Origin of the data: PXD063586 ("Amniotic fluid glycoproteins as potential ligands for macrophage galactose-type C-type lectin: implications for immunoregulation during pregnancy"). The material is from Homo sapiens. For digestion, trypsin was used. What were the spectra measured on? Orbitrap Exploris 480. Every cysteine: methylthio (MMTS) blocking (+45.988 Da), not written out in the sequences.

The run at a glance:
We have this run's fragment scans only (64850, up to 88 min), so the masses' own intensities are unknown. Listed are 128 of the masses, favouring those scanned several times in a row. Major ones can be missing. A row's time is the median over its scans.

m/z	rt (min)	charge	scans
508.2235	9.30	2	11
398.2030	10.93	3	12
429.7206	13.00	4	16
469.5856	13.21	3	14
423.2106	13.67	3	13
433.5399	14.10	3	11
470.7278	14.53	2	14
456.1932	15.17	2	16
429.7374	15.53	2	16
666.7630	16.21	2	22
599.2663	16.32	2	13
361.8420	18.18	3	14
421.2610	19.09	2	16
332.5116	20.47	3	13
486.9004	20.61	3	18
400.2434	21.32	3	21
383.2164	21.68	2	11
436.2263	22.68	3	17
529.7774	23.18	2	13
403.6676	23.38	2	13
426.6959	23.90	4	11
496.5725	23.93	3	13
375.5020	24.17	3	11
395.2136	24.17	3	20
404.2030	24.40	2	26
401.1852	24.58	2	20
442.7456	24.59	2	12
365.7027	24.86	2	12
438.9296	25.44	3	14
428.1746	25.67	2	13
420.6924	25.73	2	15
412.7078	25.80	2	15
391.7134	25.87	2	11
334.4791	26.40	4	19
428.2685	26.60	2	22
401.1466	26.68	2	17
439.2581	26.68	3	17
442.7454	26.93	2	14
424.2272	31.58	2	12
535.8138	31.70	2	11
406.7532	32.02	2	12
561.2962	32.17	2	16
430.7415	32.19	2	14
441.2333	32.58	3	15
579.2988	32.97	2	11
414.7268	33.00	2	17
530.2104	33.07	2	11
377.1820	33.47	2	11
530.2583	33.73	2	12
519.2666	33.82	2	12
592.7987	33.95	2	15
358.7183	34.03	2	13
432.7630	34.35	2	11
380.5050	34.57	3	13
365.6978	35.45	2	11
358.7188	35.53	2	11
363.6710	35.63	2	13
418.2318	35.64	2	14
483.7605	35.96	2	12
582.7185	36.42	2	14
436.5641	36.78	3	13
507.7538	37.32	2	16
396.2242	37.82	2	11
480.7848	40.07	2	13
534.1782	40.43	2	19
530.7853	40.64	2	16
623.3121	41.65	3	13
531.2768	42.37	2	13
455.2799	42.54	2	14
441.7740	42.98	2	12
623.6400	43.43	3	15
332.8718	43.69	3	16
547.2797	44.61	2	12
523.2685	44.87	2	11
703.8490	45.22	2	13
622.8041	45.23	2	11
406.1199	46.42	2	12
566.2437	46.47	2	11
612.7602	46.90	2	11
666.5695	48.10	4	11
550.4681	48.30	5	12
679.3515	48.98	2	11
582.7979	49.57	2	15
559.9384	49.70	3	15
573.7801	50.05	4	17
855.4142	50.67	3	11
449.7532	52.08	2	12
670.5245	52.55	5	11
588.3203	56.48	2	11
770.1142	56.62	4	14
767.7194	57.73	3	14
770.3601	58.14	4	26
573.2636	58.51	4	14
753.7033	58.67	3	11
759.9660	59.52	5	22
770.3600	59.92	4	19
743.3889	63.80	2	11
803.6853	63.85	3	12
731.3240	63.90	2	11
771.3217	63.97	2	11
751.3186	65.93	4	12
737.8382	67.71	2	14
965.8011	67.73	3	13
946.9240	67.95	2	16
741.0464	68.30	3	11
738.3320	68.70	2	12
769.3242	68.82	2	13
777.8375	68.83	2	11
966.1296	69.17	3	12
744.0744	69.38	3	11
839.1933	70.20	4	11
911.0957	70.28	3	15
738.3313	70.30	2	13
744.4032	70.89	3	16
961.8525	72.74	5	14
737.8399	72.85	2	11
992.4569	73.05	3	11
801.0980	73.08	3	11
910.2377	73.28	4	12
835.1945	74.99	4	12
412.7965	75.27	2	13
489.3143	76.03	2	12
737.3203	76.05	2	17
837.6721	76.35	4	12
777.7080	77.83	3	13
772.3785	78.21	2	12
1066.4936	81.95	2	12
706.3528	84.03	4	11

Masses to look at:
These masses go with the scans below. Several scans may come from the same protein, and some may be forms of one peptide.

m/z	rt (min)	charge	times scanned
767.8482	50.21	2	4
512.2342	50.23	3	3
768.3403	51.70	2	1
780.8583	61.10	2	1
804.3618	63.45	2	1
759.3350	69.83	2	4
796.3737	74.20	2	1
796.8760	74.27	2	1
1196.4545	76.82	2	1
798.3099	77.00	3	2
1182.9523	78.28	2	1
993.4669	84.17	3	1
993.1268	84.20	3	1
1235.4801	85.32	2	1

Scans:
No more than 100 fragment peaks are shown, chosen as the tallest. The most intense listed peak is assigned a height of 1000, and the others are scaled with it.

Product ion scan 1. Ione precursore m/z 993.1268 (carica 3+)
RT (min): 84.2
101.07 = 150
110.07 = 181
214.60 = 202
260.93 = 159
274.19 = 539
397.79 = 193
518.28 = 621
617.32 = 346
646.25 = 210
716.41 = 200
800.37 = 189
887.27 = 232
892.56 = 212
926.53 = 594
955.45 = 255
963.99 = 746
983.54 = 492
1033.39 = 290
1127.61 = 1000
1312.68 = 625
Matched peaks:
  274.19 y2 +VR
  617.32 y5 +LDD
  926.53 y8 +PIV
  983.54 y9 +G
  1127.61 y11 +GS
  1312.68 y13 +GQ
  963.99 y19^2
  1033.39 b10-H2O
  101.07 a1
Peptide matches:
* QLGCGWAMSAPGNAQFGQGSGPIVLDDVR: fairly high
Protein: Scavenger receptor cysteine-rich domain-containing protein DMBT1 (DMBT1, Q9UGM3)

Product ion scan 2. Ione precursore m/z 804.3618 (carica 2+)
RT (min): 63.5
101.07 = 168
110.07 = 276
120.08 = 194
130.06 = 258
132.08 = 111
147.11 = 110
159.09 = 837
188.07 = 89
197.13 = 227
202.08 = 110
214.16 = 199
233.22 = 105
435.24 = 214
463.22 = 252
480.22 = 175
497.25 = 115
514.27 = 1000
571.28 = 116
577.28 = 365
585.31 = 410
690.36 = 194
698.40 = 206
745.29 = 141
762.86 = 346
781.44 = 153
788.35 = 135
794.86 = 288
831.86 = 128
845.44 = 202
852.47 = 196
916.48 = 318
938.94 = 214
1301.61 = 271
Matched peaks:
  514.27 y5
  585.31 y6 +A
  698.40 y7 +L
  845.44 y8 +M[Oxidation]
  916.48 y9 +A
  497.25 y5-NH3
  852.47 y9-CH4SO
  745.29 b7-H2O
  159.09 immonium W
Peptide matches:
* Q[Deamidated]LGCGWAM[Oxidation]LAPGNAR: medium
* QLGCGWAM[Oxidation]LAPGNAR selected as M+1: very low
The 1 Da shift has two readings: isotope or deamidation.
Protein: Scavenger receptor cysteine-rich domain-containing protein DMBT1 (DMBT1, Q9UGM3), if the peptide is right

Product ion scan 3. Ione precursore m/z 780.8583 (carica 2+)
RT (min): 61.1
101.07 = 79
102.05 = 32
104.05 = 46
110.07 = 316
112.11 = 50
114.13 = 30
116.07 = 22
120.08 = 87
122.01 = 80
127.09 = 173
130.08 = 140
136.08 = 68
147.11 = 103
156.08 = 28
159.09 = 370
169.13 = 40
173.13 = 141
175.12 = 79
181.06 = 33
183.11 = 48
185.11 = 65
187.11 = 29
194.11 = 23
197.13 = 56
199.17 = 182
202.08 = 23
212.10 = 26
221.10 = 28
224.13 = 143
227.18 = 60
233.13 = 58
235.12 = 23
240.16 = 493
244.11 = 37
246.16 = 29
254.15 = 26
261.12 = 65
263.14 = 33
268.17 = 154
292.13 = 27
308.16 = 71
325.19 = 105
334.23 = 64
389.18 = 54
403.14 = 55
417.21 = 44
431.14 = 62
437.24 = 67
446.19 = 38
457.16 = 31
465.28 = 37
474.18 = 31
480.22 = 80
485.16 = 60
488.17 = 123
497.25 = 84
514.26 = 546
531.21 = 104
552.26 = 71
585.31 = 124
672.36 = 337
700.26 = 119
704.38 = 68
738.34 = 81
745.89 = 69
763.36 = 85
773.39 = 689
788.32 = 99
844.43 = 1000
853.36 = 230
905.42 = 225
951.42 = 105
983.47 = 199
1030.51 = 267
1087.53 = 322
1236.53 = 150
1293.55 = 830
Matched peaks:
  175.12 y1 +R
  246.16 y2 +A
  585.31 y6
  773.39 y8 +TS
  844.43 y9 +A
  1030.51 y10 +W
  1087.53 y11 +G
  1236.53 y12 +C
  1293.55 y13 +G
  268.17 b2 +[Delta:H(2)C(2)]-QL
  325.19 b3 +G
  474.18 b4 +C
  531.21 b5 +G
  788.32 b7 +WA
  497.25 y5-NH3
  308.16 b3-NH3
  457.16 b4-NH3
  700.26 b6-NH3
  127.09 a1
  446.19 a4
  244.11 internal GW
  101.07 immonium Q
Peptide matches:
* [Delta:H(2)C(2)]-QLGCGWATSAPGNAR: fairly high
Protein: Scavenger receptor cysteine-rich domain-containing protein DMBT1 (DMBT1, Q9UGM3)

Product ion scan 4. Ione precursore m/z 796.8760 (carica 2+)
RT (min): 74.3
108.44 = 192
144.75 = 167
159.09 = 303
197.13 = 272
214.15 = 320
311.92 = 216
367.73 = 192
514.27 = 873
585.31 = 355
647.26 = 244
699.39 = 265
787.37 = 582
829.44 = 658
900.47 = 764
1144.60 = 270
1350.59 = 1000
Matched peaks:
  514.27 y5
  585.31 y6 +A
  829.44 y8 +ML
  900.47 y9 +A
  214.15 a2
  787.37 parent-NH3^2
  159.09 immonium W
Peptide matches:
* QLGCGWAMLAPGNAR selected as M+2: fairly high
Protein: Scavenger receptor cysteine-rich domain-containing protein DMBT1 (DMBT1, Q9UGM3)

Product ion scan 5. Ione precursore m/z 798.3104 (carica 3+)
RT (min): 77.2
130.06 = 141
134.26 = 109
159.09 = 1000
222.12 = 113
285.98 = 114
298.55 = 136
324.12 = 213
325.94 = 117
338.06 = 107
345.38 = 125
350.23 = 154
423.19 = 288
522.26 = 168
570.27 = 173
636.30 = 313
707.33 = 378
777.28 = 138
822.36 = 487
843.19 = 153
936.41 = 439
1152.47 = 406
Matched peaks:
  324.12 y2 +CR
  423.19 y3 +V
  522.26 y4 +V
  636.30 y5 +N
  707.33 y6 +A
  822.36 y7 +D
  936.41 y8 +N
  1152.47 y10 +DT
  570.27 b6-H2O
  159.09 immonium W
Peptide matches:
* GSWGTVCDDSWDTNDANVVCR selected as M+1: fairly high
Protein: Scavenger receptor cysteine-rich domain-containing protein DMBT1 (DMBT1, Q9UGM3)

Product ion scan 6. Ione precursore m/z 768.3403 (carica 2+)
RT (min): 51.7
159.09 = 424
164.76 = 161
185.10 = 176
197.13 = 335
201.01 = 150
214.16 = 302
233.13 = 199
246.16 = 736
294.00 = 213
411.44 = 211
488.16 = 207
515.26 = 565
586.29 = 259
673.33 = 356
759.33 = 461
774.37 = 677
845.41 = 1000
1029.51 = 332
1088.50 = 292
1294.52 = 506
Matched peaks:
  246.16 y2 +AR
  515.26 y5 +PGN[Deamidated]
  586.29 y6 +A
  673.33 y7 +S
  774.37 y8 +T
  845.41 y9 +A
  1088.50 y11 +GW
  1294.52 y13 +GC
  488.16 b5-NH3
  214.16 a2
  759.33 parent-H2O^2
  159.09 immonium W
Peptide matches:
* QLGCGWATSAPGN[Deamidated]AR: high
Protein: Scavenger receptor cysteine-rich domain-containing protein DMBT1 (DMBT1, Q9UGM3)

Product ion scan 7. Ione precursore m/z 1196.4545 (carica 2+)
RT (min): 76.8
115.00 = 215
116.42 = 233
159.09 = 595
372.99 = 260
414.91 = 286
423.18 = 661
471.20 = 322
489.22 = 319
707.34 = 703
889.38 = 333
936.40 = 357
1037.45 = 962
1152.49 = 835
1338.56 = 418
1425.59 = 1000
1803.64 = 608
Matched peaks:
  423.18 y3 +VCR
  707.34 y6 +ANV
  936.40 y8 +ND
  1037.45 y9 +T
  1152.49 y10 +D
  1338.56 y11 +W
  1425.59 y12 +S
  489.22 b5
  471.20 b5-H2O
  159.09 immonium W
Peptide matches:
* GSWGTVCDDSWDTNDANVVCR: fairly high
Protein: Scavenger receptor cysteine-rich domain-containing protein DMBT1 (DMBT1, Q9UGM3)

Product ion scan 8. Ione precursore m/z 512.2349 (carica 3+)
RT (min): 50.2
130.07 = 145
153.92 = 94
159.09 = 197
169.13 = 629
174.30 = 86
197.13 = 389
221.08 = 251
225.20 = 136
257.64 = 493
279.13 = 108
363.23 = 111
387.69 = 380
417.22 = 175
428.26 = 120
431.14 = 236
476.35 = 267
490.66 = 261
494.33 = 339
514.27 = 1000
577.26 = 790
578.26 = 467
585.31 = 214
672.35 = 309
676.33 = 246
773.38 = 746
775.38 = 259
Relative to scan 6, this peptide measures about 0.98 Da lighter. Shifted by that mass: that scan's y5 to 514.27, y6 to 585.31, y7 to 672.35, y8 to 773.38.
Matched peaks:
  417.22 y4
  514.27 y5 +P
  257.64 y5^2
  585.31 y6 +A
  672.35 y7 +S
  773.38 y8 +T
  431.14 b4-NH3
  159.09 immonium W
Peptide matches:
* QLGCGWATSAPGNAR: fairly high
Protein: Scavenger receptor cysteine-rich domain-containing protein DMBT1 (DMBT1, Q9UGM3)

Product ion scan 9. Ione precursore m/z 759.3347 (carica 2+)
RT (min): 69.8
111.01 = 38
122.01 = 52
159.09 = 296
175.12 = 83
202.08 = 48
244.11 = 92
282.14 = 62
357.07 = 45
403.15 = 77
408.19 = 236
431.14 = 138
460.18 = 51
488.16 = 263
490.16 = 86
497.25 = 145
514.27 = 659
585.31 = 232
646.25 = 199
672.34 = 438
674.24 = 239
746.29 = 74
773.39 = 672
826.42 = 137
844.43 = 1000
Against scan 8, this peptide measures about 17.03 Da lighter. The peaks in common include scan 8's y5, y6, y7 and y8.
Matched peaks:
  175.12 y1 +R
  514.27 y5
  585.31 y6 +A
  672.34 y7 +S
  773.39 y8 +T
  844.43 y9 +A
  282.14 b3 +[Gln->pyro-Glu]-QLG
  431.14 b4 +C
  488.16 b5 +G
  674.24 b6 +W
  497.25 y5-NH3
  826.42 y9-H2O
  403.15 a4
  646.25 a6
  244.11 internal GW
  159.09 immonium W
Peptide matches:
* [Gln->pyro-Glu]-QLGCGWATSAPGNAR: high
Protein: Scavenger receptor cysteine-rich domain-containing protein DMBT1 (DMBT1, Q9UGM3)

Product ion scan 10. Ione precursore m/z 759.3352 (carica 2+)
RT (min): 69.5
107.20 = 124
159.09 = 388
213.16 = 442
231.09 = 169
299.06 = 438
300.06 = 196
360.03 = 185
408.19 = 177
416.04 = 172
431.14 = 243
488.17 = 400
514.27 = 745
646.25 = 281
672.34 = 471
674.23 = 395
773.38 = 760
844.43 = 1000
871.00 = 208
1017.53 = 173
Same precursor as scan 9 and at about the same time. Recurring here: scan 9's b4, b5, b6, y5, y7, y8 and y9.
Matched peaks:
  514.27 y5
  672.34 y7 +SA
  773.38 y8 +T
  844.43 y9 +A
  431.14 b4
  488.17 b5 +G
  674.23 b6 +W
  646.25 a6
  159.09 immonium W
Peptide matches:
* [Gln->pyro-Glu]-QLGCGWATSAPGNAR: fairly high
Protein: Scavenger receptor cysteine-rich domain-containing protein DMBT1 (DMBT1, Q9UGM3)

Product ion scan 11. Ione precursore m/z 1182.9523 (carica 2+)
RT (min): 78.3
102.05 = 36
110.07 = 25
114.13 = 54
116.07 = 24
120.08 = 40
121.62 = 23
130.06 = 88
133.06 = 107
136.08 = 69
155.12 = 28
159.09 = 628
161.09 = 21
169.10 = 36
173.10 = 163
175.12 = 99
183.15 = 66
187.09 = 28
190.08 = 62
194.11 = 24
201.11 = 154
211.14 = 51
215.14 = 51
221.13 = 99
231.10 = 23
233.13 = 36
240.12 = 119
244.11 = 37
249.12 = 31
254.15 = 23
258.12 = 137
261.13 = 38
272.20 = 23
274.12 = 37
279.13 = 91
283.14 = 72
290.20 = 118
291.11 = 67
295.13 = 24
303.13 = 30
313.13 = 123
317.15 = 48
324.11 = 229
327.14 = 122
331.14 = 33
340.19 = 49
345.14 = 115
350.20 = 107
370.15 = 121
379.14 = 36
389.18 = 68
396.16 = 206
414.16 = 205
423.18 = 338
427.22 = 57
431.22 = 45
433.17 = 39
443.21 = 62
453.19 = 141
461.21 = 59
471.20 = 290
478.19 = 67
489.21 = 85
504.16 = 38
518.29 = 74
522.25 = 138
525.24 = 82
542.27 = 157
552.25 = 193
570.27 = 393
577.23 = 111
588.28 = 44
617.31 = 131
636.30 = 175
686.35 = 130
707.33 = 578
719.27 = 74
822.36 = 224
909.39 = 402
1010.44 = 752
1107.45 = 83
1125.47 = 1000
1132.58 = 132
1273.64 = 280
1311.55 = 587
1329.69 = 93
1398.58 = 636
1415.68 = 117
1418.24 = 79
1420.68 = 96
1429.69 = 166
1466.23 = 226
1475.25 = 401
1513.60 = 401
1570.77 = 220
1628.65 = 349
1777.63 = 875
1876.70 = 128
Matched peaks:
  175.12 y1 +R
  324.11 y2 +C
  423.18 y3 +V
  522.25 y4 +V
  636.30 y5 +N
  707.33 y6 +A
  822.36 y7 +D
  909.39 y8 +S
  1010.44 y9 +T
  1125.47 y10 +D
  1311.55 y11 +W
  1398.58 y12 +S
  1513.60 y13 +D
  1777.63 y15 +CD
  1876.70 y16 +V
  331.14 b3 +GSW
  489.21 b5 +GT
  588.28 b6 +V
  1107.45 y10-H2O
  313.13 b3-H2O
  370.15 b4-H2O
  471.20 b5-H2O
  570.27 b6-H2O
  719.27 b7-H2O
  461.21 a5
  244.11 internal WG
  274.12 internal SW
  159.09 immonium W
Peptide matches:
* GSWGTVCDDSWDTSDANVVCR: high
Protein: Scavenger receptor cysteine-rich domain-containing protein DMBT1 (DMBT1, Q9UGM3)

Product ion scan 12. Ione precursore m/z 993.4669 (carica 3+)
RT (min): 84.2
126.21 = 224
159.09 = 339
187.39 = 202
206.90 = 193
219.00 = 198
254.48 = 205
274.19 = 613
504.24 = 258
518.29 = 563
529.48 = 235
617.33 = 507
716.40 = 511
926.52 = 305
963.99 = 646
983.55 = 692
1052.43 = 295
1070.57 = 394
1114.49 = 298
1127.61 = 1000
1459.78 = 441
Matched peaks:
  274.19 y2 +VR
  504.24 y4 +DD
  617.33 y5 +L
  716.40 y6 +V
  926.52 y8 +PI
  983.55 y9 +G
  1070.57 y10 +S
  1127.61 y11 +G
  1459.78 y14 +FGQ
  963.99 y19^2
  159.09 immonium W
Peptide matches:
* QLGCGWAMSAPGNAQFGQGSGPIVLDDVR selected as M+1: fairly high
Protein: Scavenger receptor cysteine-rich domain-containing protein DMBT1 (DMBT1, Q9UGM3)

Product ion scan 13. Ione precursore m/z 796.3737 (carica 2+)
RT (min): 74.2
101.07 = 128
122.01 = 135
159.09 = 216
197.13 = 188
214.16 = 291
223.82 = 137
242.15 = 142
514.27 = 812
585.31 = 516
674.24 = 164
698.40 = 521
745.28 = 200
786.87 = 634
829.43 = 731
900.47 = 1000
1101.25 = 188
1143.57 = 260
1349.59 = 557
Matched peaks:
  514.27 y5
  585.31 y6 +A
  698.40 y7 +L
  829.43 y8 +M
  900.47 y9 +A
  1143.57 y11 +GW
  1349.59 y13 +GC
  242.15 b2 +QL
  674.24 b6-NH3
  745.28 b7-NH3
  101.07 a1
  214.16 a2
  786.87 parent-H2O^2
  159.09 immonium W
Peptide matches:
* QLGCGWAMLAPGNAR selected as M+1: high
Protein: Scavenger receptor cysteine-rich domain-containing protein DMBT1 (DMBT1, Q9UGM3)

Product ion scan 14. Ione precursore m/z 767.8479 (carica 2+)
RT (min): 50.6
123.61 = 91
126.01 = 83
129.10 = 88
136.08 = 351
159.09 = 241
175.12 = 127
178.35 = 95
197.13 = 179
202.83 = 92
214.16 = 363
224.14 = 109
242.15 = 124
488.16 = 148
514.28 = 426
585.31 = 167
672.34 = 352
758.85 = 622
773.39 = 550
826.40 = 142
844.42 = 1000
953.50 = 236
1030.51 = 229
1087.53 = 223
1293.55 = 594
Same neutral mass as scan 8, at another charge and at about the same time. The peaks in common include that scan's y5, y6, y7 and y8.
Matched peaks:
  175.12 y1 +R
  514.28 y5
  585.31 y6 +A
  672.34 y7 +S
  773.39 y8 +T
  844.42 y9 +A
  1030.51 y10 +W
  1087.53 y11 +G
  1293.55 y13 +GC
  242.15 b2 +QL
  826.40 y9-H2O
  224.14 b2-H2O
  488.16 b5-NH3
  214.16 a2
  758.85 parent-H2O^2
  159.09 immonium W
Peptide matches:
* QLGCGWATSAPGNAR: high
Protein: Scavenger receptor cysteine-rich domain-containing protein DMBT1 (DMBT1, Q9UGM3)

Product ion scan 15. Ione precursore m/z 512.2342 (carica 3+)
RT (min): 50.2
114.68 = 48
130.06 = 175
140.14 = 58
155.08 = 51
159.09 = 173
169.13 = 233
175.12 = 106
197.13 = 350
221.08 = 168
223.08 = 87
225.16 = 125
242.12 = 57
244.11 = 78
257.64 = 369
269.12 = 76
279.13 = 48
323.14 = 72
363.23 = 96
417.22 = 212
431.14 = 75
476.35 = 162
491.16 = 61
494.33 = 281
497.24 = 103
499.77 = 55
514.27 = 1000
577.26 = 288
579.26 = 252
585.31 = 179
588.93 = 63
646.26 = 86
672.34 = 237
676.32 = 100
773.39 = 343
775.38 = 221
Same neutral mass as scan 14, in a different charge state and at about the same time. Shared peaks include scan 14's y1, y5, y6, y7 and y8.
Matched peaks:
  175.12 y1 +R
  417.22 y4 +GNA
  514.27 y5 +P
  257.64 y5^2
  585.31 y6 +A
  672.34 y7 +S
  773.39 y8 +T
  497.24 y5-NH3
  155.08 internal PG
  244.11 internal GW
  269.12 internal PGN
  159.09 immonium W
Peptide matches:
* QLGCGWATSAPGNAR: fairly high
Protein: Scavenger receptor cysteine-rich domain-containing protein DMBT1 (DMBT1, Q9UGM3)

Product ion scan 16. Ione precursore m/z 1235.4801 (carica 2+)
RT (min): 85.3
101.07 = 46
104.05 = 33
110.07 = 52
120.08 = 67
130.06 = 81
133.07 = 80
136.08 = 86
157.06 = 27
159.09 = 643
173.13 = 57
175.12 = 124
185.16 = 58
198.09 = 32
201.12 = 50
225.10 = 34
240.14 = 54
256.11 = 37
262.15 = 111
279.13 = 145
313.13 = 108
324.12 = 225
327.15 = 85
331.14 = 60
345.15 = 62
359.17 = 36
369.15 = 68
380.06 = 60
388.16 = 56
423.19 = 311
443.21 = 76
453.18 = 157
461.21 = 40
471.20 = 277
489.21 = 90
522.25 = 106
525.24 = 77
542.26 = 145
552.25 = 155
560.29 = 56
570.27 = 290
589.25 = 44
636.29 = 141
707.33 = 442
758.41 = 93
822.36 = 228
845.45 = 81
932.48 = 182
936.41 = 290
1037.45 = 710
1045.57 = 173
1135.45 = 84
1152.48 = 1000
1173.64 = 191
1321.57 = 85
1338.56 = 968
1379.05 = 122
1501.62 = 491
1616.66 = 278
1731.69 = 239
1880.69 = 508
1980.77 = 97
Matched peaks:
  175.12 y1 +R
  324.12 y2 +C
  423.19 y3 +V
  522.25 y4 +V
  636.29 y5 +N
  707.33 y6 +A
  822.36 y7 +D
  936.41 y8 +N
  1037.45 y9 +T
  1152.48 y10 +D
  1338.56 y11 +W
  1501.62 y12 +Y
  1616.66 y13 +D
  1731.69 y14 +D
  1880.69 y15 +C
  331.14 b3 +GSW
  388.16 b4 +G
  489.21 b5 +T
  1135.45 y10-NH3
  313.13 b3-H2O
  471.20 b5-H2O
  570.27 b6-H2O
  461.21 a5
  173.13 internal TV-CO
  201.12 internal TV
  327.15 internal WGT-H2O
  345.15 internal WGT
  380.06 internal CDD
  136.08 immonium Y
  159.09 immonium W
Peptide matches:
* GSWGTVCDDYWDTNDANVVCR selected as M+2: high
Protein: Scavenger receptor cysteine-rich domain-containing protein DMBT1 (DMBT1, Q9UGM3)

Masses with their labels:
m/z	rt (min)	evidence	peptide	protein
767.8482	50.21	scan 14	QLGCGWATSAPGNAR	DMBT1
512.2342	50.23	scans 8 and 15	QLGCGWATSAPGNAR	DMBT1
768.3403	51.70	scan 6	QLGCGWATSAPGN[Deamidated]AR	DMBT1
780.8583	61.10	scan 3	[Delta:H(2)C(2)]-QLGCGWATSAPGNAR	DMBT1
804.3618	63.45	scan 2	Q[Deamidated]LGCGWAM[Oxidation]LAPGNAR (uncertain)	DMBT1, if the peptide is right
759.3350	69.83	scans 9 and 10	[Gln->pyro-Glu]-QLGCGWATSAPGNAR	DMBT1
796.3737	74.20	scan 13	QLGCGWAMLAPGNAR selected as M+1	DMBT1
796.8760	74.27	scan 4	QLGCGWAMLAPGNAR selected as M+2	DMBT1
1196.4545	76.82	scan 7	GSWGTVCDDSWDTNDANVVCR	DMBT1
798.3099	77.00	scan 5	GSWGTVCDDSWDTNDANVVCR selected as M+1	DMBT1
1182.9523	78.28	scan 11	GSWGTVCDDSWDTSDANVVCR	DMBT1
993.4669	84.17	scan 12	QLGCGWAMSAPGNAQFGQGSGPIVLDDVR selected as M+1	DMBT1
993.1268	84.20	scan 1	QLGCGWAMSAPGNAQFGQGSGPIVLDDVR	DMBT1
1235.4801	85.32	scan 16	GSWGTVCDDYWDTNDANVVCR selected as M+2	DMBT1

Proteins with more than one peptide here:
- Scans 1, 3, 4, 5, 6, 7, 8, 9, 10, 11, 12, 13, 14, 15 and 16: 6 peptides of Scavenger receptor cysteine-rich domain-containing protein DMBT1 (DMBT1, Q9UGM3). These scans cover residues 121-141, 253-302, 382-417 and 534-548 of its 2413 residues. Scan 2 may belong here too.